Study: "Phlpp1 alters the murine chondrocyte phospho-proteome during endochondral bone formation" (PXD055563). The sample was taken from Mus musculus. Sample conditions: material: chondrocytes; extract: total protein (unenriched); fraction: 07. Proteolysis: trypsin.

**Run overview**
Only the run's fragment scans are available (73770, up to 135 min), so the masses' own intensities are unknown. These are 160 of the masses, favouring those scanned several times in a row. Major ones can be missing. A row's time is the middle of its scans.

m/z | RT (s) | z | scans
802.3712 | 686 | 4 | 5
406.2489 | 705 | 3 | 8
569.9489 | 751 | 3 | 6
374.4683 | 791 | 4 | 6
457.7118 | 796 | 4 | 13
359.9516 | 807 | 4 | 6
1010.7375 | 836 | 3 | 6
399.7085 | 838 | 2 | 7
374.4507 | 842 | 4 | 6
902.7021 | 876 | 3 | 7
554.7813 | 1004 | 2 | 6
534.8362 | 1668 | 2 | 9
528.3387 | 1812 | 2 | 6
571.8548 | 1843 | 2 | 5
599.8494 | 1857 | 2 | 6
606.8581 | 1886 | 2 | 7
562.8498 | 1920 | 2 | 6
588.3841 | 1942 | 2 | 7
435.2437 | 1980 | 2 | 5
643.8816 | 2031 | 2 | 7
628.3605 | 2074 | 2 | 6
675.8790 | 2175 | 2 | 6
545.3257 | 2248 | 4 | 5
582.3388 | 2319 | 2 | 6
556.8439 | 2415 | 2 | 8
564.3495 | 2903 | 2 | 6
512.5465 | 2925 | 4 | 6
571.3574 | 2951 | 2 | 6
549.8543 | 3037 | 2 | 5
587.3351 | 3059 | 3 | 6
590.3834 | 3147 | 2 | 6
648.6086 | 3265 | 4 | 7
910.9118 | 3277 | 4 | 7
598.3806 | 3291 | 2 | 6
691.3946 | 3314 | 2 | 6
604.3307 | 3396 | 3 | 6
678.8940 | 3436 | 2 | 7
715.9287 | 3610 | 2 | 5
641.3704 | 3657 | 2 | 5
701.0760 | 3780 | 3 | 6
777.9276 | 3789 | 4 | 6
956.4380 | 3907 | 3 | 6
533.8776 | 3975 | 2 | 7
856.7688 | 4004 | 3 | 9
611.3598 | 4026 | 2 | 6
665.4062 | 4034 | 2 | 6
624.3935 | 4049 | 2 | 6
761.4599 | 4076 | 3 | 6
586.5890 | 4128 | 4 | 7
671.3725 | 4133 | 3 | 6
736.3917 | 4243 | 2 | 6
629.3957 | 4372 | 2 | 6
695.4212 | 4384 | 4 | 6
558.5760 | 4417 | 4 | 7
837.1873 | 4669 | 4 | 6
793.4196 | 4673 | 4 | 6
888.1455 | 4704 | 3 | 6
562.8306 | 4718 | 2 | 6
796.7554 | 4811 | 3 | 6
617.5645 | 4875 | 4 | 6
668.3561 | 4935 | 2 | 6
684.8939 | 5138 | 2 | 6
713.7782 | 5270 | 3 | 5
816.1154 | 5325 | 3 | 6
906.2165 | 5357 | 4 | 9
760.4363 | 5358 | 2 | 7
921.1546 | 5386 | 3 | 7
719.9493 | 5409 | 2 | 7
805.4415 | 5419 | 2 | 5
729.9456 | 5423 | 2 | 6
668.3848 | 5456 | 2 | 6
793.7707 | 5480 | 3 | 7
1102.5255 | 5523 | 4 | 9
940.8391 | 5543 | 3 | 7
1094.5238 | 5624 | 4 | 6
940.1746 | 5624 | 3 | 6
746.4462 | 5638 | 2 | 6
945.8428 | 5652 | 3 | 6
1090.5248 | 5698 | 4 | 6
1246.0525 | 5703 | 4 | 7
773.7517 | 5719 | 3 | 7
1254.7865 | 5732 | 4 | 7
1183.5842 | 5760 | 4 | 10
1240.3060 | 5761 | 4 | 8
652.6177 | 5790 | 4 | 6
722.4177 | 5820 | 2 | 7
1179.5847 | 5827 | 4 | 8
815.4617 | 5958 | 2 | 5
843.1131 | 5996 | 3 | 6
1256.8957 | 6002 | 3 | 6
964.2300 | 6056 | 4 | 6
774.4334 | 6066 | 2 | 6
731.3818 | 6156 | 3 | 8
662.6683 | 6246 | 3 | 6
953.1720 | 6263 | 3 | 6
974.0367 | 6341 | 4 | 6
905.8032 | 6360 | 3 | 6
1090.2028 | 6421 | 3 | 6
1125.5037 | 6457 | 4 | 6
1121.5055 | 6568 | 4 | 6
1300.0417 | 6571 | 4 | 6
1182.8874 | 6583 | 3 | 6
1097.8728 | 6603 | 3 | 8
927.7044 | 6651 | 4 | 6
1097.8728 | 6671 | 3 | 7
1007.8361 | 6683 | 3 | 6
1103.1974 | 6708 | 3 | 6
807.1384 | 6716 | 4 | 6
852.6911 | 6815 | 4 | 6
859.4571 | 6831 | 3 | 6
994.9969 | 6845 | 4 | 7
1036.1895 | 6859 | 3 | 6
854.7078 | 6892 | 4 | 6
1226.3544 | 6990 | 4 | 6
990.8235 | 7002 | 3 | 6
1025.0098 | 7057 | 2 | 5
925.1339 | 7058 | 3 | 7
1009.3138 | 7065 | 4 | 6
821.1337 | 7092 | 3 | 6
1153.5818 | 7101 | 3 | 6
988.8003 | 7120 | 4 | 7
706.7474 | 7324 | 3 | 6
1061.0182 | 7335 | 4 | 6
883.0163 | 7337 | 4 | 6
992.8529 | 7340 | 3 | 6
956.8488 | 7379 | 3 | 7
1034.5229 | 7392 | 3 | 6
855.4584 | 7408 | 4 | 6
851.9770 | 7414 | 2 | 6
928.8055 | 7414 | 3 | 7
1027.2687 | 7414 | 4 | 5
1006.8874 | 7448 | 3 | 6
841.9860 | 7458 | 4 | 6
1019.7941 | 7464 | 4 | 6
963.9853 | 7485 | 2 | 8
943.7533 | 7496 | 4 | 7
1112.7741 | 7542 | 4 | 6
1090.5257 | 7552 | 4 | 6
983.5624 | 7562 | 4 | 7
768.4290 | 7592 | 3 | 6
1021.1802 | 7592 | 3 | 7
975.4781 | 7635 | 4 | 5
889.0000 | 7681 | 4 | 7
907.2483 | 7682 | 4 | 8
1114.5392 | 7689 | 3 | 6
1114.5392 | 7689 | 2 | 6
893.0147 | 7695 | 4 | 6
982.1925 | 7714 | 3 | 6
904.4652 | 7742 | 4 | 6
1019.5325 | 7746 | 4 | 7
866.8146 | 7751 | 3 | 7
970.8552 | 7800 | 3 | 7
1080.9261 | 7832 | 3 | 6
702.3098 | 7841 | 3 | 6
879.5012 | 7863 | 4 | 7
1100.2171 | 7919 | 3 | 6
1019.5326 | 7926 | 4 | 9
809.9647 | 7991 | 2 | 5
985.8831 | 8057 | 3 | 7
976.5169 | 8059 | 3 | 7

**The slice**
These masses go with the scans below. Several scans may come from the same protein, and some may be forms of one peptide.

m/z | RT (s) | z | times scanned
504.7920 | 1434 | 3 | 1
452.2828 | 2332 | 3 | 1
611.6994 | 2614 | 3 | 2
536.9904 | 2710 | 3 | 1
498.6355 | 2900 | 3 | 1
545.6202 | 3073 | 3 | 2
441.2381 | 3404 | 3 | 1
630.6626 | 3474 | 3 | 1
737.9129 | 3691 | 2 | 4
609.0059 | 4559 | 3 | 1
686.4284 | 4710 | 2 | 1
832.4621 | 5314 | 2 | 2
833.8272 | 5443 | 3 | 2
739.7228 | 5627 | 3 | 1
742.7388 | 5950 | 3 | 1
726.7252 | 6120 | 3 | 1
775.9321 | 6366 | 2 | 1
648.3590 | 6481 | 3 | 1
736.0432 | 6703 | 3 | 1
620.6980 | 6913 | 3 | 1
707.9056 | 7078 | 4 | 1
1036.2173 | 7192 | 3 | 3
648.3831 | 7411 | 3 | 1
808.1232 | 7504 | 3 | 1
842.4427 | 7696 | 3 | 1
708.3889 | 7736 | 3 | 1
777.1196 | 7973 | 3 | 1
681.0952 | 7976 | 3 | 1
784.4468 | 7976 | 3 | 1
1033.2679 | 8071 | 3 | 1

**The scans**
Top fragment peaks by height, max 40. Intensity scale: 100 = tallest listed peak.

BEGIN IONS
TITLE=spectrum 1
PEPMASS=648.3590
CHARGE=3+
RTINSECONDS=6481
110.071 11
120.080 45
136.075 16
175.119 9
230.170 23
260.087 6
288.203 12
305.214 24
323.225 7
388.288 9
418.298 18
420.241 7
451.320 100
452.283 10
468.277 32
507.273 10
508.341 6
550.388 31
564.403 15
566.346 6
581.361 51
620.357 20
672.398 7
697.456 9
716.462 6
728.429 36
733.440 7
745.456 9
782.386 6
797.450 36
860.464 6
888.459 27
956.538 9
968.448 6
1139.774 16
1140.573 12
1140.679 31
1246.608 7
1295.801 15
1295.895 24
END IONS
Peak assignments: y(1)+ +K(+304.21) at 451.320; y(2)+ +V at 550.388; y(3)+ +F at 697.456; y(6)+ +SGD at 956.538; b(1)+ +(+304.21)-Y at 468.277; b(2)+ +I at 581.361; b(3)+ +F at 728.429; b(4)+ +C(+57.02) at 888.459; b(8)+ at 1246.608; a(4)+ at 860.464; int. SGD at 260.087; immonium F at 120.080; immonium Y at 136.075; whole tag at 305.214
Proposed sequence: (+304.21)-YIFC(+57.02)VSGDFVK(+304.21), probability 99%
From: WD repeat-containing protein 75 (Wdr75, Q3U821)

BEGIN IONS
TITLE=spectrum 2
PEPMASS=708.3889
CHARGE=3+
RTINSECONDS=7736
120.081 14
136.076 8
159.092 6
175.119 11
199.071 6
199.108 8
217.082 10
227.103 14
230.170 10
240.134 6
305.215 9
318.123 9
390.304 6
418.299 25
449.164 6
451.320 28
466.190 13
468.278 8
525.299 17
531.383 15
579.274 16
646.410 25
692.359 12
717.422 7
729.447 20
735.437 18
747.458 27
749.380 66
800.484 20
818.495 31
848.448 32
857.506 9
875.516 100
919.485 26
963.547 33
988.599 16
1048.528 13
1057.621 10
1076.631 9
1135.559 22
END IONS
Peak assignments: y(1)+ +R at 175.119; y(3)+ +MC(+57.02) at 466.190; y(4)+ +L at 579.274; y(5)+ +L at 692.359; y(6)+ +G at 749.380; y(7)+ +V at 848.448; y(8)+ +A at 919.485; y(9)+ +E at 1048.528; y(10)+ +S at 1135.559; b(1)+ +(+304.21)-I at 418.299; b(2)+ +I at 531.383; b(3)+ +D at 646.410; b(4)+ +T at 747.458; b(5)+ +A at 818.495; b(6)+ +G at 875.516; b(7)+ +L at 988.599; y(2)-NH3+ at 318.123; y(3)-NH3+ at 449.164; b(4)-H2O+ at 729.447; b(5)-H2O+ at 800.484; b(6)-H2O+ at 857.506; b(8)-H2O+ at 1057.621; a(1)+ at 390.304; int. DT-H2O at 199.071; int. DT at 217.082; whole tag at 305.215
Proposed sequence: (+304.21)-IIDTAGLSEAVGLLMC(+57.02)R, probability 99%
From: E3 ubiquitin-protein ligase TRIM32 (Trim32, Q8CH72)

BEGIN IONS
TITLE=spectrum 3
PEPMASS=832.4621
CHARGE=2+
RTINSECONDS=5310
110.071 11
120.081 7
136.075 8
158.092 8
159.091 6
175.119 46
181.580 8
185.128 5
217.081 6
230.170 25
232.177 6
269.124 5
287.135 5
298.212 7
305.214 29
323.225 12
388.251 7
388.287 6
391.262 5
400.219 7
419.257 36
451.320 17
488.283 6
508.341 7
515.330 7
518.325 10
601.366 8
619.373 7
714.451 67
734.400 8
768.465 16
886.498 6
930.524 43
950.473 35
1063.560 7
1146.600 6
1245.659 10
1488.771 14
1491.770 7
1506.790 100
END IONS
Peak assignments: y(1)+ +R at 175.119; y(4)+ +ALE at 488.283; y(5)+ +L at 601.366; y(6)+ +I at 714.451; y(8)+ +TD at 930.524; y(10)+ +TD at 1146.600; y(11)+ +V at 1245.659; b(1)+ +(+304.21)-N at 419.257; b(2)+ +V at 518.325; b(3)+ +T at 619.373; b(4)+ +D at 734.400; b(6)+ +TD at 950.473; b(7)+ +I at 1063.560; y(1)-NH3+ at 158.092; y(2)-NH3+ at 287.135; y(3)-NH3+ at 400.219; a(1)+ at 391.262; int. LA at 185.128; int. TD at 217.081; int. ILA at 298.212; whole tag at 305.214
Proposed sequence: (+304.21)-NVTDTDILALER, probability 99%
From: Golgi pH regulator (Gpr89, Q8BS95)

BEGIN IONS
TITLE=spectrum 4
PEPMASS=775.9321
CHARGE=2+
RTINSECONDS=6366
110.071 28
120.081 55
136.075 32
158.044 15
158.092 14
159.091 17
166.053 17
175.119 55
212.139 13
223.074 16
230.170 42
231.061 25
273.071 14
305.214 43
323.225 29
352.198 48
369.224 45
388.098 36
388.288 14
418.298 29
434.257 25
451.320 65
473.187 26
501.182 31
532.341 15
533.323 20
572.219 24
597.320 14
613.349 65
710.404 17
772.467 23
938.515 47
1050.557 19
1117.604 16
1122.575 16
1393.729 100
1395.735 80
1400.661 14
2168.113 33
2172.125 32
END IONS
Peak assignments: y(1)+ +R at 175.119; y(3)+ +PP at 369.224; y(5)+ +MI at 613.349; y(9)+ at 1117.604; b(1)+ +(+304.21)-E at 434.257; b(2)+ +Y at 597.320; b(3)+ +L at 710.404; b(5)+ +LD at 938.515; y(1)-NH3+ at 158.092; y(3)-NH3+ at 352.198; immonium Y at 136.075; whole tag at 305.214
Proposed sequence: (+304.21)-EYLLDMIPPR, probability 99%
From: Transcriptional repressor p66 alpha (Gatad2a, Q8CHY6) (or a close relative)

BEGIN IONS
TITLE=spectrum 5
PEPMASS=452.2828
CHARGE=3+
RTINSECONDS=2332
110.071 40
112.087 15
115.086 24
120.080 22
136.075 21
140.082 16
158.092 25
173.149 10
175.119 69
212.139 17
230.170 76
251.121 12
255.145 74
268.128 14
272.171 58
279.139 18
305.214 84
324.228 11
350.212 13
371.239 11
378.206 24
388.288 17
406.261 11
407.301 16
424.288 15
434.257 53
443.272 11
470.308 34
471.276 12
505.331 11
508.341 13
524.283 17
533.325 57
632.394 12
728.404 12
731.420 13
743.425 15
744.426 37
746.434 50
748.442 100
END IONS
Peak assignments: no ion series assigned
Proposed sequence: unassigned

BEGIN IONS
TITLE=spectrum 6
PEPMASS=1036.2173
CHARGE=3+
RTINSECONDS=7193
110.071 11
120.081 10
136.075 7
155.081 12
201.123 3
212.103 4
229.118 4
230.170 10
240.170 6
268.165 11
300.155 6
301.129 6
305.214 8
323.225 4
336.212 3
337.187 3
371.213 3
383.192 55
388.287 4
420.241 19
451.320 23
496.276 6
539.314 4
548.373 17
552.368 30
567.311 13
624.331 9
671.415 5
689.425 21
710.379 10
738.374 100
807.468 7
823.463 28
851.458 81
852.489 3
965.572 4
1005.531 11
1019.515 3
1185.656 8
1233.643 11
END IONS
Peak assignments: y(1)+ +K(+304.21) at 451.320; y(2)+ +T at 552.368; y(3)+ +H at 689.425; y(4)+ +Y at 852.489; y(5)+ +I at 965.572; y(7)+ +GY at 1185.656; b(1)+ +(+304.21)-D at 420.241; b(2)+ +F at 567.311; b(3)+ +G at 624.331; b(4)+ +N at 738.374; b(5)+ +I at 851.458; b(7)+ +PG at 1005.531; b(9)+ +ID at 1233.643; y(3)-H2O+ at 671.415; y(3)-H2O++ at 336.212; a(2)+ at 539.314; a(4)+ at 710.379; a(5)+ at 823.463; int. PG at 155.081; int. ID-CO at 201.123; int. ID at 229.118; int. IPG at 268.165; int. DLA at 300.155; int. YH at 301.129; int. PGID at 383.192; int. PGIDL at 496.276; immonium H at 110.071; immonium F at 120.081; immonium Y at 136.075; whole tag at 305.214
Proposed sequence: (+304.21)-DFGNIPGIDLAFIEN(+0.98)GYIYHTK(+304.21), probability 90%
From: Endoplasmic reticulum metallopeptidase 1 (Ermp1, Q3UVK0)

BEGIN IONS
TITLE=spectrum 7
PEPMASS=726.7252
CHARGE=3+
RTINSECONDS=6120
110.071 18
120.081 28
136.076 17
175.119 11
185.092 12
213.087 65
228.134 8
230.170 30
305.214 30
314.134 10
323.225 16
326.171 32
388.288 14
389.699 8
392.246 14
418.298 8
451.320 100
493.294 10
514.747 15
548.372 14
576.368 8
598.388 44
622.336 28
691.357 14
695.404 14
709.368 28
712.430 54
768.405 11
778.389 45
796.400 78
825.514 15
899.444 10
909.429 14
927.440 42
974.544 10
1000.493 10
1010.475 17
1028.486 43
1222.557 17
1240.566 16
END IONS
Peak assignments: y(1)+ +K(+304.21) at 451.320; y(2)+ +F at 598.388; y(3)+ +N at 712.430; y(4)+ +L at 825.514; b(1)+ +(+304.21)-S at 392.246; b(2)+ +T at 493.294; b(3)+ +E at 622.336; b(4)+ +S at 709.368; b(5)+ +S at 796.400; b(6)+ +M at 927.440; b(7)+ +T at 1028.486; b(9)+ +PD at 1240.566; y(3)-NH3+ at 695.404; b(4)-H2O+ at 691.357; b(5)-H2O+ at 778.389; b(6)-H2O+ at 909.429; b(7)-H2O+ at 1010.475; b(9)-H2O+ at 1222.557; a(5)+ at 768.405; a(6)+ at 899.444; a(7)+ at 1000.493; int. PD-CO at 185.092; int. PD at 213.087; int. LN at 228.134; int. TPD at 314.134; int. PDL at 326.171; immonium F at 120.081; whole tag at 305.214
Proposed sequence: (+304.21)-STESSMTPDLLNFK(+304.21), probability 99%
From: Myosin phosphatase Rho-interacting protein (Mprip, P97434)

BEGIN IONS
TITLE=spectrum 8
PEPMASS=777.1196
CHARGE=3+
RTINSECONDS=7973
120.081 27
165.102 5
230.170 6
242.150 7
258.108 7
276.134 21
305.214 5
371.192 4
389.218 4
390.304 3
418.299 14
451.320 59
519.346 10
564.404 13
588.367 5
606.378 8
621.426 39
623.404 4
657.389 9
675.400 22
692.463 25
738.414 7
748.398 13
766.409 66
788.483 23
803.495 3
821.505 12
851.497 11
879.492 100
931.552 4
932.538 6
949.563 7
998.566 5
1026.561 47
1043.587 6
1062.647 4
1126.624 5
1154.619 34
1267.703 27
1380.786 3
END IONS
Peak assignments: y(1)+ +K(+304.21) at 451.320; y(2)+ +I at 564.404; y(3)+ +G at 621.426; y(4)+ +A at 692.463; y(5)+ +E at 821.505; y(6)+ +Q at 949.563; y(7)+ +L at 1062.647; y(8)++ +L at 588.367; b(1)+ +(+304.21)-I at 418.299; b(2)+ +T at 519.346; b(3)+ +S at 606.378; b(4)+ +C(+57.02) at 766.409; b(5)+ +I at 879.492; b(6)+ +F at 1026.561; b(7)+ +Q at 1154.619; b(8)+ +L at 1267.703; b(9)+ +L at 1380.786; y(5)-H2O+ at 803.495; y(6)-H2O+ at 931.552; y(6)-NH3+ at 932.538; b(4)-H2O+ at 748.398; a(1)+ at 390.304; a(4)+ at 738.414; a(5)+ at 851.497; a(6)+ at 998.566; a(7)+ at 1126.624; int. QL at 242.150; int. QE at 258.108; int. FQ at 276.134; int. LQE at 371.192; int. IFQ at 389.218; immonium F at 120.081; whole tag at 305.214
Proposed sequence: (+304.21)-ITSC(+57.02)IFQLLQEAGIK(+304.21), probability 99%
From: Bifunctional phosphoribosylaminoimidazole carboxylase/phosphoribosylaminoimidazole succinocarboxamide synthetase (Paics, Q9DCL9)

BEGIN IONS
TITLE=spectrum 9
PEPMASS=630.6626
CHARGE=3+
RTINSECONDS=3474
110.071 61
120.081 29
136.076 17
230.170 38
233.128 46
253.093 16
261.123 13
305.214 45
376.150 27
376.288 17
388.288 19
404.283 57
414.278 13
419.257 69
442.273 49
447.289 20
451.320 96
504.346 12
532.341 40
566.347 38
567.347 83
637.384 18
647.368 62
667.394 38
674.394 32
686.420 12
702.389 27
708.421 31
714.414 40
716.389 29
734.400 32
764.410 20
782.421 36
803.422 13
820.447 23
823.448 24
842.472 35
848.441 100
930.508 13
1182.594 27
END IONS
Peak assignments: y(1)+ +K(+304.21) at 451.320; y(2)+ +D at 566.347; y(3)+ +T at 667.394; y(4)+ +D at 782.421; b(1)+ +(+304.21)-N at 419.257; b(2)+ +I at 532.341; b(3)+ +D at 647.368; b(4)+ +S at 734.400; b(5)+ +N at 848.441; y(4)-H2O+ at 764.410; b(4)-H2O+ at 716.389; a(2)+ at 504.346; a(5)+ at 820.447; int. PY-CO at 233.128; int. PY at 261.123; int. PYD at 376.150; immonium Y at 136.076; whole tag at 305.214
Proposed sequence: (+304.21)-NIDSNPYDTDK(+304.21), probability 99%
From: Vesicle-fusing ATPase (Nsf, P46460)

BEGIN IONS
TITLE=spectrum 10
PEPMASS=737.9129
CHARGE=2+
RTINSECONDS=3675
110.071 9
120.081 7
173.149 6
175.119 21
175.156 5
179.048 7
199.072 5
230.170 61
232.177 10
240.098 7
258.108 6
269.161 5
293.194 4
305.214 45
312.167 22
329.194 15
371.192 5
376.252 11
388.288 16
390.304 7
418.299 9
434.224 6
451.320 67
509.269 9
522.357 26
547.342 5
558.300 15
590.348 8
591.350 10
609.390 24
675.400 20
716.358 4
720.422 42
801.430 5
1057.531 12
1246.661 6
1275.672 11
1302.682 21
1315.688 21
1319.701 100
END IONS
Peak assignments: y(1)+ +R at 175.119; y(3)+ +PG at 329.194; y(6)+ +AGT at 558.300; y(10)+ at 1057.531; b(1)+ +(+304.21)-I at 418.299; b(2)+ +E at 547.342; b(3)+ +Q at 675.400; y(3)-NH3+ at 312.167; a(1)+ at 390.304; whole tag at 305.214
Proposed sequence: (+304.21)-IEQIEAGTPGR, probability 99%
From: Thioredoxin reductase 1, cytoplasmic (Txnrd1, Q9JMH6)

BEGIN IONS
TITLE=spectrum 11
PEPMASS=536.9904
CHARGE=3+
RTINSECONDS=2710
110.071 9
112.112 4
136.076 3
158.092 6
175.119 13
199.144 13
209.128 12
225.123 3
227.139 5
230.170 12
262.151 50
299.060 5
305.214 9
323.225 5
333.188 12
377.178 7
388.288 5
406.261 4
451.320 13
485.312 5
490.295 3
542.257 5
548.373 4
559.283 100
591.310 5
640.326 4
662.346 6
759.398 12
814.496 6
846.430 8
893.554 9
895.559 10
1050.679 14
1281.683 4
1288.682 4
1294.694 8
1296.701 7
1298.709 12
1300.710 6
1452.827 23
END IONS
Peak assignments: y(1)+ +R at 175.119; y(3)+ +TG at 333.188; y(5)+ +PE at 559.283; b(4)+ at 1050.679; y(1)-NH3+ at 158.092; y(5)-NH3+ at 542.257; whole tag at 305.214
Proposed sequence: (+304.21)-K(+304.21)VVDPETGR, probability 90%
From: ADP-ribosylation factor-like protein 6-interacting protein 4 (Arl6ip4, Q9JM93)

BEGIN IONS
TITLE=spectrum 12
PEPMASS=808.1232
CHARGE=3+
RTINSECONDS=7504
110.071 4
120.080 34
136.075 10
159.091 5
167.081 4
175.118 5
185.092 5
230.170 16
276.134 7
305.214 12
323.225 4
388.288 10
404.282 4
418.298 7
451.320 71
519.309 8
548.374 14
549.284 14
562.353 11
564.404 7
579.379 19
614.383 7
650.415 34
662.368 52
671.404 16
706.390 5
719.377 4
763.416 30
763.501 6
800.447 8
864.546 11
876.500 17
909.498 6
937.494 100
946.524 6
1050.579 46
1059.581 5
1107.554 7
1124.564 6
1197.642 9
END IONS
Peak assignments: y(1)+ +K(+304.21) at 451.320; y(2)+ +Q at 579.379; y(3)+ +A at 650.415; y(4)+ +L at 763.501; y(5)+ +T at 864.546; b(2)+ +(+304.21)-ED at 549.284; b(3)+ +L at 662.368; b(5)+ +FQ at 937.494; b(6)+ +I at 1050.579; b(7)+ +F at 1197.642; y(2)-NH3+ at 562.353; a(5)+ at 909.498; int. FQ at 276.134; immonium F at 120.080; whole tag at 305.214
Proposed sequence: (+304.21)-EDLFQIFTTSATLAQK(+304.21) isolated at M+1, probability 99%
From: Inactive tyrosine-protein kinase PEAK1 (Peak1, Q69Z38)

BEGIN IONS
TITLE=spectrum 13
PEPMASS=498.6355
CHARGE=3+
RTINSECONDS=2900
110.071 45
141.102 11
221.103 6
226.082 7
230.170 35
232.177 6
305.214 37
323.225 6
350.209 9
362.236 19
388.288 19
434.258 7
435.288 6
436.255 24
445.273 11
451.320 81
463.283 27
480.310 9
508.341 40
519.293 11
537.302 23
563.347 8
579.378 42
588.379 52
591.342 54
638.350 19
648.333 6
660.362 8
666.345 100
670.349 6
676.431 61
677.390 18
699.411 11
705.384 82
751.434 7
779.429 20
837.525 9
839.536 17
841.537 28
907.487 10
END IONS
Peak assignments: y(1)+ +K(+304.21) at 451.320; y(2)+ +G at 508.341; y(3)+ +A at 579.378; y(4)+ +P at 676.431; b(1)+ +(+304.21)-G at 362.236; b(2)+ +T at 463.283; b(3)+ +Q at 591.342; b(4)+ +N at 705.384; b(2)-H2O+ at 445.273; a(2)+ at 435.288; a(3)+ at 563.347; a(4)+ at 677.390; whole tag at 305.214
Proposed sequence: (+304.21)-GTQNIPAGK(+304.21), probability 99%
From: Transcriptional repressor p66 alpha (Gatad2a, Q8CHY6)

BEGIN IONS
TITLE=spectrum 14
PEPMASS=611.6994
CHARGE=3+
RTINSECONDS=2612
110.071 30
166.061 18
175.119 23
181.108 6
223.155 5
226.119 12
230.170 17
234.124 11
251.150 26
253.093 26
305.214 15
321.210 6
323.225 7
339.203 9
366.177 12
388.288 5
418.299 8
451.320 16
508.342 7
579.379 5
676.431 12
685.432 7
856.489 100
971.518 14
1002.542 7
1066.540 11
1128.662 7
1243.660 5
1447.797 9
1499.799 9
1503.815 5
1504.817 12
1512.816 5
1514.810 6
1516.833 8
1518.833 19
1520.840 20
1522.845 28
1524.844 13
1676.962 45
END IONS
Peak assignments: y(1)+ +K(+304.21) at 451.320; y(2)+ +G at 508.342; y(3)+ +A at 579.379; y(4)+ +P at 676.431; b(1)+ +(+304.21)-I at 418.299; b(3)-NH3+ at 685.432; whole tag at 305.214
Proposed sequence: (+304.21)-IQRPTQEPAGK(+304.21), probability 90%
From: Inactive tyrosine-protein kinase PEAK1 (Peak1, Q69Z38)

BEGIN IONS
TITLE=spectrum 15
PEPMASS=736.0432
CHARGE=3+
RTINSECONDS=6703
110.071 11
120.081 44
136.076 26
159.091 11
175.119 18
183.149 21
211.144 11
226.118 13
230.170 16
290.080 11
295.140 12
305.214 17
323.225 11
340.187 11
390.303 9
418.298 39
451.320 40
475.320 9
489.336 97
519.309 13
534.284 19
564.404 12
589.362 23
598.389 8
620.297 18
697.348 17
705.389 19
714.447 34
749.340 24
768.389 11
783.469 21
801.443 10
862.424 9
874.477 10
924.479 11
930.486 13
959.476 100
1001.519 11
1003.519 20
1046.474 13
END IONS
Peak assignments: y(1)+ +R at 175.119; y(4)+ +WVC(+57.02) at 620.297; y(5)+ +E at 749.340; y(6)+ +I at 862.424; y(7)+ +P at 959.476; b(1)+ +(+304.21)-I at 418.298; b(2)+ +A at 489.336; b(4)+ +PQ at 714.447; b(5)+ +C(+57.02) at 874.477; b(6)+ +E at 1003.519; a(1)+ at 390.303; int. IP-CO at 183.149; int. IP at 211.144; int. PQ at 226.118; int. C(+57.02)E at 290.080; int. PIE at 340.187; immonium W at 159.091; whole tag at 305.214
Proposed sequence: (+304.21)-IAPQC(+57.02)EMIPIEWVC(+57.02)R, probability 99%
From: Bifunctional phosphoribosylaminoimidazole carboxylase/phosphoribosylaminoimidazole succinocarboxamide synthetase (Paics, Q9DCL9)

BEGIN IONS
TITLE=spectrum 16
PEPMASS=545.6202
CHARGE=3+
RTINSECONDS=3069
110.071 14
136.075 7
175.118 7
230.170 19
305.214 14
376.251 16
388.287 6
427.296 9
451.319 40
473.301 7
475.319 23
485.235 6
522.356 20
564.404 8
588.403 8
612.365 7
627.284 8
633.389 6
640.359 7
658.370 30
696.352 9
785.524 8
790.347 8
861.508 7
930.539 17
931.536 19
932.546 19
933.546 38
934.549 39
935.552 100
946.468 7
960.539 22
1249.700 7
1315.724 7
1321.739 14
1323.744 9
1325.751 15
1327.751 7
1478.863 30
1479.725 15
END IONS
Peak assignments: y(1)+ +R at 175.118; y(5)+ at 627.284; y(6)+ +Y at 790.347; b(1)+ +(+304.21)-A at 376.251; b(2)+ +V at 475.319; b(3)+ +L at 588.403; immonium H at 110.071; immonium Y at 136.075; whole tag at 305.214
Proposed sequence: (+304.21)-AVLQEYGHEER, probability 90%
From: E3 ubiquitin-protein ligase TRIM32 (Trim32, Q8CH72)

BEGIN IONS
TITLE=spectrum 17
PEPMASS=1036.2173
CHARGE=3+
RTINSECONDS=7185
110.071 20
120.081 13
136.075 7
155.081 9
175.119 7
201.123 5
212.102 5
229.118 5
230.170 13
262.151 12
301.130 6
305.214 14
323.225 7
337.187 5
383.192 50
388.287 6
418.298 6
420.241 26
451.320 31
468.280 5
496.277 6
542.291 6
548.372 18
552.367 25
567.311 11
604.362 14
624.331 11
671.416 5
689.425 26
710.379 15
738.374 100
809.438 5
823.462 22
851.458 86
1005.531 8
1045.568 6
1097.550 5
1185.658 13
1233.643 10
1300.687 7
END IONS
Same precursor as scan 6 and at about the same time. Shared peaks include scan 6's b(4)+, b(5)+, b(7)+, b(9)+, y(1)+, y(2)+, y(3)+ and y(7)+.
Peak assignments: y(1)+ +K(+304.21) at 451.320; y(2)+ +T at 552.367; y(3)+ +H at 689.425; y(7)+ at 1185.658; y(8)+ +N(+0.98) at 1300.687; b(1)+ +(+304.21)-D at 420.241; b(2)+ +F at 567.311; b(3)+ +G at 624.331; b(4)+ +N at 738.374; b(5)+ +I at 851.458; b(7)+ +PG at 1005.531; b(9)+ +ID at 1233.643; y(3)-H2O+ at 671.416; a(4)+ at 710.379; a(5)+ at 823.462; int. PG at 155.081; int. ID-CO at 201.123; int. ID at 229.118; int. YH at 301.130; int. PGID at 383.192; int. PGIDL at 496.277; immonium H at 110.071; immonium F at 120.081; immonium Y at 136.075; whole tag at 305.214
Proposed sequence: (+304.21)-DFGNIPGIDLAFIEN(+0.98)GYIYHTK(+304.21), probability 90%
From: Endoplasmic reticulum metallopeptidase 1 (Ermp1, Q3UVK0)

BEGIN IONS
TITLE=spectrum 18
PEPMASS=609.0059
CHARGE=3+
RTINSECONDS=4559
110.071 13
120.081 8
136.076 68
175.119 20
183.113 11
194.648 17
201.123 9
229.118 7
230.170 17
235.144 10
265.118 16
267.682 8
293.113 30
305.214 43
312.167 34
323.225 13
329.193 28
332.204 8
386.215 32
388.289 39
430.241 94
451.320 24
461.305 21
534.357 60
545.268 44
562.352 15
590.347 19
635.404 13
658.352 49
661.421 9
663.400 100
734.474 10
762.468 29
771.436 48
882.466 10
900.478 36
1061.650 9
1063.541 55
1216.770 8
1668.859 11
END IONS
Peak assignments: y(1)+ +R at 175.119; y(3)+ +PG at 329.193; y(4)+ +T at 430.241; y(5)+ +D at 545.268; y(6)+ +L at 658.352; y(7)+ +L at 771.436; y(8)+ +E at 900.478; y(9)+ +Y at 1063.541; b(2)+ +TK(+304.21) at 534.357; b(2)++ at 267.682; b(3)+ +E at 663.400; b(3)++ at 332.204; b(4)+ +V at 762.468; y(3)-NH3+ at 312.167; y(8)-H2O+ at 882.466; a(3)+ at 635.404; a(4)+ at 734.474; int. EV-CO at 201.123; int. EV at 229.118; int. YE-CO at 265.118; int. YE at 293.113; int. K(+304.21)E at 562.352; int. K(+304.21)EV at 661.421; immonium Y at 136.076; whole tag at 305.214
Proposed sequence: TK(+304.21)EVYELLDTPGR, probability 99%
From: Bifunctional phosphoribosylaminoimidazole carboxylase/phosphoribosylaminoimidazole succinocarboxamide synthetase (Paics, Q9DCL9)

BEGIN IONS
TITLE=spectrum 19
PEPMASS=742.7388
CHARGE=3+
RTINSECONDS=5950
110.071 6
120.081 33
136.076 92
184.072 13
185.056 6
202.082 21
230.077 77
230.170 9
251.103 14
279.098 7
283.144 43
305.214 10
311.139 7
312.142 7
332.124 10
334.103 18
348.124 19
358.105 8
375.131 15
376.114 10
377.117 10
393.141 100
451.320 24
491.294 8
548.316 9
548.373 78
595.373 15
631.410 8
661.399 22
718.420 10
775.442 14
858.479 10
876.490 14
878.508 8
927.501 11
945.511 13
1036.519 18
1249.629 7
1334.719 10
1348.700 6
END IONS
Peak assignments: y(1)+ +K(+304.21) at 451.320; y(2)+ +P at 548.373; y(5)+ +GC(+57.02)I at 878.508; b(1)+ +(+304.21)-W at 491.294; b(2)+ +G at 548.316; b(3)+ +L at 661.399; b(4)+ +G at 718.420; b(5)+ +G at 775.442; b(6)+ +T at 876.490; b(7)+ +C(+57.02) at 1036.519; b(9)+ +VN at 1249.629; b(10)+ +V at 1348.700; b(6)-H2O+ at 858.479; whole tag at 305.214
Proposed sequence: (+304.21)-WGLGGTC(+57.02)VNVGC(+57.02)IPK(+304.21), probability 99%
From: Thioredoxin reductase 1, cytoplasmic (Txnrd1, Q9JMH6) (or a close relative)

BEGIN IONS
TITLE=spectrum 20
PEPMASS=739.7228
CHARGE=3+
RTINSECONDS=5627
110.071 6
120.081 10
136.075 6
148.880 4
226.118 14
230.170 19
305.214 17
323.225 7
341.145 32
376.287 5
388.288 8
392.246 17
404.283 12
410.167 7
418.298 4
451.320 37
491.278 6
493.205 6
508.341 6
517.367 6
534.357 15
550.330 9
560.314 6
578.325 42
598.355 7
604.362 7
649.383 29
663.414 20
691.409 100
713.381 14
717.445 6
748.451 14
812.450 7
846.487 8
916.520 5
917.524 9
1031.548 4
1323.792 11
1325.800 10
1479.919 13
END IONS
Peak assignments: y(1)+ +K(+304.21) at 451.320; y(2)+ +M(+15.99) at 598.355; y(3)+ +D at 713.381; y(4)+ +V at 812.450; b(1)+ +(+304.21)-S at 392.246; b(2)+ +W at 578.325; b(3)+ +L at 691.409; b(5)+ +PQ at 916.520; b(6)+ +D at 1031.548; y(2)-CH4SO+ at 534.357; y(3)-CH4SO+ at 649.383; y(4)-CH4SO+ at 748.451; b(2)-H2O+ at 560.314; a(2)+ at 550.330; a(3)+ at 663.414; int. PQ at 226.118; int. PQD at 341.145; whole tag at 305.214
Proposed sequence: (+304.21)-SWLPQDC(+57.02)TLVDM(+15.99)K(+304.21), probability 99%
From: Bifunctional phosphoribosylaminoimidazole carboxylase/phosphoribosylaminoimidazole succinocarboxamide synthetase (Paics, Q9DCL9)

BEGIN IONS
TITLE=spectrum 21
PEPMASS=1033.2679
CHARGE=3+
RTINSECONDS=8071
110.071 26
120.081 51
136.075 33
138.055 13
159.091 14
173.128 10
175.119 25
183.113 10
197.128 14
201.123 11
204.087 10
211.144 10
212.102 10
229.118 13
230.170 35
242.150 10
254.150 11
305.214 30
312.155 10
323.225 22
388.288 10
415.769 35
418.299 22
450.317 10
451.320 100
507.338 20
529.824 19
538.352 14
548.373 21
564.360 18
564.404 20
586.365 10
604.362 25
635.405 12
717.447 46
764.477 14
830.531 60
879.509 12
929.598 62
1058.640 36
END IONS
Peak assignments: y(1)+ +K(+304.21) at 451.320; y(2)+ +I at 564.404; y(4)+ +EA at 764.477; y(5)+ +D at 879.509; b(3)+ +(+304.21)-AVE at 604.362; b(4)+ +L at 717.447; b(5)+ +L at 830.531; b(6)+ +V at 929.598; b(7)+ +E at 1058.640; int. SL-CO at 173.128; int. SL-H2O at 183.113; int. SL at 201.123; int. VE at 229.118; int. LQ at 242.150; immonium F at 120.081; whole tag at 305.214
Proposed sequence: (+304.21)-AVELLVELASLQTSFVTLDEAIK(+304.21), probability 90%
From: V-type proton ATPase subunit D (Atp6v1d, P57746)

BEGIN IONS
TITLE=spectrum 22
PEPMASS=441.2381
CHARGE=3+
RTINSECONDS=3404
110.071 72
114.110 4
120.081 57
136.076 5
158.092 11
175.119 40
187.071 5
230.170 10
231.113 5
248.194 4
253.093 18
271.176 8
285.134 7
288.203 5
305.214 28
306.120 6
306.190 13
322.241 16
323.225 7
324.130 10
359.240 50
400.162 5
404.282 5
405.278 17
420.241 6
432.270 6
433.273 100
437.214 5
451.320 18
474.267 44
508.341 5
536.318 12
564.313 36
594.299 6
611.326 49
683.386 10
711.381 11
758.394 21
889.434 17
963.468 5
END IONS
Peak assignments: y(1)+ +R at 175.119; y(2)+ +L at 288.203; y(3)+ +A at 359.240; y(4)+ +D at 474.267; y(5)+ +H at 611.326; y(6)+ +F at 758.394; y(7)+ +M at 889.434; b(1)+ +(+304.21)-Q at 433.273; b(2)+ +M at 564.313; b(3)+ +F at 711.381; b(5)+ +HD at 963.468; y(1)-NH3+ at 158.092; y(2)-NH3+ at 271.176; y(5)-NH3+ at 594.299; a(1)+ at 405.278; a(2)+ at 536.318; a(3)+ at 683.386; int. DA at 187.071; int. HD at 253.093; int. FH at 285.134; int. HDA at 324.130; int. FHD at 400.162; int. HDAL at 437.214; immonium H at 110.071; immonium F at 120.081; whole tag at 305.214
Proposed sequence: (+304.21)-QMFHDALR, probability 99%
From: Interferon regulatory factor 2-binding protein 1 (Irf2bp1, Q8R3Y8)

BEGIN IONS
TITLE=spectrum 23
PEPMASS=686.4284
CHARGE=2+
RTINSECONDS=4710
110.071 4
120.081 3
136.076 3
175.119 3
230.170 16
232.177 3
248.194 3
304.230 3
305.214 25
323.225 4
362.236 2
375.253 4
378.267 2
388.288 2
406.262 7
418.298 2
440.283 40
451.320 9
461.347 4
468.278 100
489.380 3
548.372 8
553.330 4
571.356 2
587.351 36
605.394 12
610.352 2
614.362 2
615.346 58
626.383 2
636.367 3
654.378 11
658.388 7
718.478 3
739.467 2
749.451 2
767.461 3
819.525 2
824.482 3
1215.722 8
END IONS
Peak assignments: y(1)+ +K(+304.21) at 451.320; y(2)+ +P at 548.372; y(3)+ +G at 605.394; y(4)+ +I at 718.478; y(5)+ +T at 819.525; b(1)+ +(+304.21)-T at 406.262; b(2)+ +F at 553.330; b(3)+ +T at 654.378; b(4)+ +I at 767.461; b(5)+ +G at 824.482; b(3)-H2O+ at 636.367; b(4)-H2O+ at 749.451; a(1)+ at 378.267; a(3)+ at 626.383; a(4)+ at 739.467; immonium F at 120.081; whole tag at 305.214
Proposed sequence: (+304.21)-TFTIGPK(+304.21), probability 99%
From: WD repeat-containing protein 75 (Wdr75, Q3U821)

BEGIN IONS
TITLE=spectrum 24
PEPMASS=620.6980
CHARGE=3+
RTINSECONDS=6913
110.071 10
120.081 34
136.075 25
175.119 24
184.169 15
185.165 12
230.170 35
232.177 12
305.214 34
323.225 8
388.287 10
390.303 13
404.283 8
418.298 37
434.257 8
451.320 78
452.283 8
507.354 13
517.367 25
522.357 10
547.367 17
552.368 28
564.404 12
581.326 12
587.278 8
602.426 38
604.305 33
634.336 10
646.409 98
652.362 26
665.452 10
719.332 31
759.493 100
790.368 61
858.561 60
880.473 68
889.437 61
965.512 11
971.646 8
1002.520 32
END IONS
Peak assignments: y(1)+ +R at 175.119; y(5)+ at 604.305; y(6)+ +D at 719.332; y(7)+ +A at 790.368; y(8)+ +V at 889.437; y(9)+ +I at 1002.520; b(1)+ +(+304.21)-I at 418.298; b(2)+ +V at 517.367; b(3)+ +E at 646.409; b(4)+ +L at 759.493; b(5)+ +V at 858.561; b(6)+ +I at 971.646; y(5)-NH3+ at 587.278; a(1)+ at 390.303; whole tag at 305.214
Proposed sequence: (+304.21)-IVELVIVADNSEVR, probability 99%
From: Disintegrin and metalloproteinase domain-containing protein 15 (Adam15, O88839)

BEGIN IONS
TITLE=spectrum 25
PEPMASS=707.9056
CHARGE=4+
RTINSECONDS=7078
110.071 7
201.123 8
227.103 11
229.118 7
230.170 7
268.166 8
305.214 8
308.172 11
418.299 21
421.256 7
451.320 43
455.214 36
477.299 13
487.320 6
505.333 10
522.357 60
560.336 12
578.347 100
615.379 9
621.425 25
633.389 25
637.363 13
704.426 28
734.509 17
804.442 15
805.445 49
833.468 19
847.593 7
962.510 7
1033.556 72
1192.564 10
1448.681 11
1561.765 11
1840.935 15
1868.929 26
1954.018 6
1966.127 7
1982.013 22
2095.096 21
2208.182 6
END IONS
Peak assignments: y(1)+ +K(+304.21) at 451.320; y(2)+ +A at 522.357; y(3)+ +V at 621.425; y(4)+ +L at 734.509; y(5)+ +L at 847.593; y(19)+++ at 804.442; b(1)+ +(+304.21)-I at 418.299; b(2)+ +S at 505.333; b(3)+ +Q at 633.389; b(4)+ +A at 704.426; b(5)+ +E at 833.468; b(6)+ +E at 962.510; b(8)+ +DD at 1192.564; b(10)+ +QQ at 1448.681; b(11)+ +L at 1561.765; b(14)+ +LGH at 1868.929; b(15)+ +L at 1982.013; b(16)+ +L at 2095.096; b(17)+ +L at 2208.182; b(2)-H2O+ at 487.320; b(3)-H2O+ at 615.379; a(14)+ at 1840.935; a(15)+ at 1954.018; int. LGH at 308.172; int. LLGH at 421.256; immonium H at 110.071; whole tag at 305.214
Proposed sequence: (+304.21)-ISQAEEDDQQLLGHLLLVAK(+304.21), probability 99%
From: Adenosine 5'-monophosphoramidase HINT2 (Hint2, Q9D0S9)

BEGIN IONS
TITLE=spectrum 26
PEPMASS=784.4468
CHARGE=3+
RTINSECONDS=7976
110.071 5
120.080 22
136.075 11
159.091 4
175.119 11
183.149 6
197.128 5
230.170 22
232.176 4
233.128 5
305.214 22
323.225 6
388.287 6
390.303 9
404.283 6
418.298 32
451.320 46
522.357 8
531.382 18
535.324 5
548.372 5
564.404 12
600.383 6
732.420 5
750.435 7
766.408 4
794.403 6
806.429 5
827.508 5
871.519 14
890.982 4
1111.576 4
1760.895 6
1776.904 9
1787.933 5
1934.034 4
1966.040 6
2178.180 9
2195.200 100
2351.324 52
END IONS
Peak assignments: y(1)+ +K(+304.21) at 451.320; y(2)+ +I at 564.404; y(14)+ at 1934.034; b(1)+ +(+304.21)-I at 418.298; b(4)+ +TSC(+57.02) at 766.408; b(13)+ at 1787.933; a(1)+ at 390.303; precursor+ at 2351.324; immonium F at 120.080; whole tag at 305.214
Proposed sequence: (+304.21)-ITSC(+57.02)IFQLLQEAGIK(+304.21), carrying a sodium ion in place of a proton (+21.982 Da) at an undetermined site, probability 40%
From: Bifunctional phosphoribosylaminoimidazole carboxylase/phosphoribosylaminoimidazole succinocarboxamide synthetase (Paics, Q9DCL9), if the peptide is right

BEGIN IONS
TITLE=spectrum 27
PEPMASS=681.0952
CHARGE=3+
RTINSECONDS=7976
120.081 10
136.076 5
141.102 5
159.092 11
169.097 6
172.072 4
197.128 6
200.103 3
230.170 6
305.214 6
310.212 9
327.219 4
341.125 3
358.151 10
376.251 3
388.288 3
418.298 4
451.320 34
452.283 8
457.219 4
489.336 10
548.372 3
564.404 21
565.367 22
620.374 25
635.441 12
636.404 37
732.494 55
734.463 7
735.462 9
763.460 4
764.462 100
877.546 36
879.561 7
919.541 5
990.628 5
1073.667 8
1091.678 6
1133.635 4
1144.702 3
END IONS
Peak assignments: y(1)+ +K(+304.21) at 451.320; y(2)+ +L at 564.404; y(3)+ +A at 635.441; y(4)+ +P at 732.494; y(5)+ +F at 879.561; b(1)+ +(+304.21)-F at 452.283; b(2)+ +L at 565.367; b(3)+ +A at 636.404; b(4)+ +Q at 764.462; b(5)+ +I at 877.546; b(6)+ +L at 990.628; b(7)+ +T at 1091.678; b(7)-H2O+ at 1073.667; b(8)-H2O+ at 1144.702; int. PA-CO at 141.102; int. PA at 169.097; int. AQ at 200.103; immonium F at 120.081; whole tag at 305.214
Proposed sequence: (+304.21)-FLAQILTAFPALK(+304.21), probability 99%
From: Gem (Nuclear organelle) associated protein 4 (Gemin4, Q6P6L6)

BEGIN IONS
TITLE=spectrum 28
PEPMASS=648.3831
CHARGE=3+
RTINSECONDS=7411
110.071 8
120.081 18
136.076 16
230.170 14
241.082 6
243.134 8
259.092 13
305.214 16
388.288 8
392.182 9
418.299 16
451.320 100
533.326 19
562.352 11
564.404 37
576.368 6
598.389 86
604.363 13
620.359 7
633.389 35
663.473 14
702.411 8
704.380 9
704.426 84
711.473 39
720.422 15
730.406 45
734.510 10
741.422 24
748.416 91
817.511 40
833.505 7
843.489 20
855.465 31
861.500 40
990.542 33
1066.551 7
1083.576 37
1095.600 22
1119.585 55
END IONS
Peak assignments: y(1)+ +K(+304.21) at 451.320; y(2)+ +F at 598.389; y(3)+ +I at 711.473; b(1)+ +(+304.21)-L at 418.299; b(2)+ +D at 533.326; b(4)+ +NT at 748.416; b(5)+ +L at 861.500; b(6)+ +E at 990.542; b(7)+ +E at 1119.585; b(4)-H2O+ at 730.406; b(5)-H2O+ at 843.489; a(4)+ at 720.422; a(5)+ at 833.505; int. EE-H2O at 241.082; int. LE at 243.134; int. EE at 259.092; immonium F at 120.081; whole tag at 305.214
Proposed sequence: (+304.21)-LDNTLEEIIFK(+304.21), probability 99%
From: Polycomb group RING finger protein 5 (Pcgf5, Q3UK78)
Probably mixed in: (+304.21)-GSLAALYDLAVLK(+304.21) (3+, m/z 648.07): b(3)+ at 562.352; y(2)+ at 564.404; b(4)+ at 633.389; y(3)+ at 663.473; b(5)+ at 704.426; y(4)+ at 734.510; b(6)+ at 817.511; b(8)+ at 1095.600

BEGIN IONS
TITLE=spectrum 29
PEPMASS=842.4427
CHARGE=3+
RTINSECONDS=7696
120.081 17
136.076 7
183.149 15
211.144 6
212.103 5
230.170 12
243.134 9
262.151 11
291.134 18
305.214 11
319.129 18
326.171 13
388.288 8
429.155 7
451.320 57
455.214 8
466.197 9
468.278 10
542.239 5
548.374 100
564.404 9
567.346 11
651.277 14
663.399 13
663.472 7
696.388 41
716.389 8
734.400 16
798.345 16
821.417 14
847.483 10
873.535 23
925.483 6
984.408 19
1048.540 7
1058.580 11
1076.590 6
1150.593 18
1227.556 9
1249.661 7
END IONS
Peak assignments: no ion series assigned
Proposed sequence: not identified

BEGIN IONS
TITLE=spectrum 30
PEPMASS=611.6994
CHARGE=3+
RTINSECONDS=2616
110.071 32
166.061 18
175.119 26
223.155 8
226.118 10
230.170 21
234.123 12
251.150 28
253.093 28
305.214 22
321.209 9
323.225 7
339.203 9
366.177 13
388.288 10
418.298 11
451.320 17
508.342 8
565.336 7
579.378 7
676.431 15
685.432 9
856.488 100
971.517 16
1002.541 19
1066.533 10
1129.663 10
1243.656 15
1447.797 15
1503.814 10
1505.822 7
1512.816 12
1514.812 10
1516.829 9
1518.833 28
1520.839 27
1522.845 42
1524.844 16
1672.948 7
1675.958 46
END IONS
The same precursor as scan 14 and at about the same time. Recurring here: that scan's b(1)+, y(1)+, y(2)+, y(3)+ and y(4)+.
Peak assignments: y(1)+ +K(+304.21) at 451.320; y(2)+ +G at 508.342; y(3)+ +A at 579.378; y(4)+ +P at 676.431; b(1)+ +(+304.21)-I at 418.298; b(3)-NH3+ at 685.432; whole tag at 305.214
Proposed sequence: (+304.21)-IQRPTQEPAGK(+304.21), probability 90%
From: Inactive tyrosine-protein kinase PEAK1 (Peak1, Q69Z38)

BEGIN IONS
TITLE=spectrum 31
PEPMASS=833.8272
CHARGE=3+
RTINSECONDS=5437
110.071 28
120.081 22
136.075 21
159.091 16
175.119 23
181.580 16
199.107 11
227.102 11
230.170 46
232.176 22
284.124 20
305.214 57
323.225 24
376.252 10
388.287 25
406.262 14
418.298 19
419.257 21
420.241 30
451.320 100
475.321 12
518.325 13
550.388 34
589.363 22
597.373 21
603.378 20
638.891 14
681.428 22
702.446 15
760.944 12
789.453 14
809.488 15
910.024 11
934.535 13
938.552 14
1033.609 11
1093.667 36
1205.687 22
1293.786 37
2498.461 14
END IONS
Peak assignments: y(1)+ +K(+304.21) at 451.320; y(2)+ +V at 550.388; y(3)+ +M at 681.428; y(4)+ +Q at 809.488; y(8)+ at 1205.687; b(1)+ +(+304.21)-D at 420.241; b(5)++ at 597.373; b(8)++ +TPE at 760.944; b(9)++ +G at 789.453; b(11)++ +LQ at 910.024; b(6)-H2O++ at 638.891; int. PEG at 284.124; whole tag at 305.214
Proposed sequence: (+304.21)-DLK(+304.21)EVTPEGLQMVK(+304.21), probability 99%
From: Bifunctional phosphoribosylaminoimidazole carboxylase/phosphoribosylaminoimidazole succinocarboxamide synthetase (Paics, Q9DCL9)

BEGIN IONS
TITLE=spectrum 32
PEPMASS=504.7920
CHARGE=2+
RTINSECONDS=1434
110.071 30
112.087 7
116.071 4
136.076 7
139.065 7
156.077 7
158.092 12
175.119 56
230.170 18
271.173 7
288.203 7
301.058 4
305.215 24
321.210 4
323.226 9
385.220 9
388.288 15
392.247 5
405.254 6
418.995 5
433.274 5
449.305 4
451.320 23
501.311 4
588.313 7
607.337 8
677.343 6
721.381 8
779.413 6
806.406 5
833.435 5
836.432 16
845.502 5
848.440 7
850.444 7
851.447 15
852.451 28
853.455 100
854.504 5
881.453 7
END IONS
Peak assignments: y(1)+ +R at 175.119; y(2)+ +L at 288.203; b(1)+ +(+304.21)-S at 392.247; b(4)+ +SAG at 607.337; b(6)+ +GG at 721.381; y(1)-NH3+ at 158.092; y(2)-NH3+ at 271.173; y(4)-NH3+ at 385.220; immonium R-NH3 at 112.087; whole tag at 305.215
Proposed sequence: (+304.21)-SSAGGGLR, probability 75%
From: Probable proton-coupled zinc antiporter SLC30A3 (Slc30a3, P97441), if the peptide is right

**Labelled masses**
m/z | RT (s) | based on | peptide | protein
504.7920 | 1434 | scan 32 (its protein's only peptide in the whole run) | (+304.21)-SSAGGGLR (uncertain) | Slc30a3, if the peptide is right (rests on one peptide)
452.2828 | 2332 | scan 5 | unknown | -
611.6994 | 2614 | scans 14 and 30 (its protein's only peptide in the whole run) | (+304.21)-IQRPTQEPAGK(+304.21) | Peak1 (rests on one peptide)
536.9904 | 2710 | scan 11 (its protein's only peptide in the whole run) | (+304.21)-K(+304.21)VVDPETGR | Arl6ip4 (rests on one peptide)
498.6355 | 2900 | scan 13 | (+304.21)-GTQNIPAGK(+304.21) | Gatad2a
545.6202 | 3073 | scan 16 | (+304.21)-AVLQEYGHEER | Trim32
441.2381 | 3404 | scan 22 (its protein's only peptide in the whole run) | (+304.21)-QMFHDALR | Irf2bp1 (rests on one peptide)
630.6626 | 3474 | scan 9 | (+304.21)-NIDSNPYDTDK(+304.21) | Nsf
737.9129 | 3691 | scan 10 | (+304.21)-IEQIEAGTPGR | Txnrd1
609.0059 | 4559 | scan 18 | TK(+304.21)EVYELLDTPGR | Paics
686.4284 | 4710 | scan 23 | (+304.21)-TFTIGPK(+304.21) | Wdr75
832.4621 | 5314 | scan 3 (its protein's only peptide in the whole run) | (+304.21)-NVTDTDILALER | Gpr89 (rests on one peptide)
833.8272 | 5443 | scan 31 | (+304.21)-DLK(+304.21)EVTPEGLQMVK(+304.21) | Paics
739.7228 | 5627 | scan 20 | (+304.21)-SWLPQDC(+57.02)TLVDM(+15.99)K(+304.21) | Paics
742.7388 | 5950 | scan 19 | (+304.21)-WGLGGTC(+57.02)VNVGC(+57.02)IPK(+304.21) | Txnrd1 (or a close relative)
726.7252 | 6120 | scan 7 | (+304.21)-STESSMTPDLLNFK(+304.21) | Mprip
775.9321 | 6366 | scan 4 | (+304.21)-EYLLDMIPPR | Gatad2a (or a close relative)
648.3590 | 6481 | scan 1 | (+304.21)-YIFC(+57.02)VSGDFVK(+304.21) | Wdr75
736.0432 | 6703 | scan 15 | (+304.21)-IAPQC(+57.02)EMIPIEWVC(+57.02)R | Paics
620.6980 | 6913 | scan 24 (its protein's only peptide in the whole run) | (+304.21)-IVELVIVADNSEVR | Adam15 (rests on one peptide)
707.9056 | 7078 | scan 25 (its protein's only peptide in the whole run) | (+304.21)-ISQAEEDDQQLLGHLLLVAK(+304.21) | Hint2 (rests on one peptide)
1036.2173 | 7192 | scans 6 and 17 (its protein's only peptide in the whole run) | (+304.21)-DFGNIPGIDLAFIEN(+0.98)GYIYHTK(+304.21) | Ermp1 (rests on one peptide)
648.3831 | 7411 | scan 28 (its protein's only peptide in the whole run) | (+304.21)-LDNTLEEIIFK(+304.21) | Pcgf5 (rests on one peptide)
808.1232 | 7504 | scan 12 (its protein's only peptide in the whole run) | (+304.21)-EDLFQIFTTSATLAQK(+304.21) isolated at M+1 | Peak1 (rests on one peptide)
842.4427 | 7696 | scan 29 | unknown | -
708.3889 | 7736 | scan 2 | (+304.21)-IIDTAGLSEAVGLLMC(+57.02)R | Trim32
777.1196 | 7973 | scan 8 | (+304.21)-ITSC(+57.02)IFQLLQEAGIK(+304.21) | Paics
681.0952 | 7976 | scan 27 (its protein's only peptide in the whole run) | (+304.21)-FLAQILTAFPALK(+304.21) | Gemin4 (rests on one peptide)
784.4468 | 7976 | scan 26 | (+304.21)-ITSC(+57.02)IFQLLQEAGIK(+304.21) and a sodium ion in place of a proton (+21.982 Da), position not fixed by the fragments (only a guess) | Paics, if the peptide is right
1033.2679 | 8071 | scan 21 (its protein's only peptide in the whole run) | (+304.21)-AVELLVELASLQTSFVTLDEAIK(+304.21) | Atp6v1d (rests on one peptide)

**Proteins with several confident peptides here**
- Scans 1 and 23: 2 peptides of WD repeat-containing protein 75 (Wdr75, Q3U821). These scans cover residues 29-39 and 94-100 of its 830 residues.
- Scans 2 and 16: 2 peptides of E3 ubiquitin-protein ligase TRIM32 (Trim32, Q8CH72). These scans cover residues 86-102 and 184-194 of its 655 residues.
- Scans 4 and 13: 2 peptides of Transcriptional repressor p66 alpha (Gatad2a, Q8CHY6). These scans cover residues 192-200 and 611-620 of its 629 residues. 1 of the peptides could also come from a close relative.
- Scans 8, 15, 18, 20 and 31: 5 peptides of Bifunctional phosphoribosylaminoimidazole carboxylase/phosphoribosylaminoimidazole succinocarboxamide synthetase (Paics, Q9DCL9). These scans cover residues 18-30, 60-74, 87-101, 179-191 and 233-246 of its 425 residues. Scan 26 may belong here too.
- Scans 10 and 19: 2 peptides of Thioredoxin reductase 1, cytoplasmic (Txnrd1, Q9JMH6). These scans cover residues 167-181 and 370-380 of its 613 residues. 1 of the peptides could also come from a close relative.
- Scans 12, 14 and 30: 2 peptides of Inactive tyrosine-protein kinase PEAK1 (Peak1, Q69Z38). These scans cover residues 731-741 and 1661-1676 of its 1735 residues.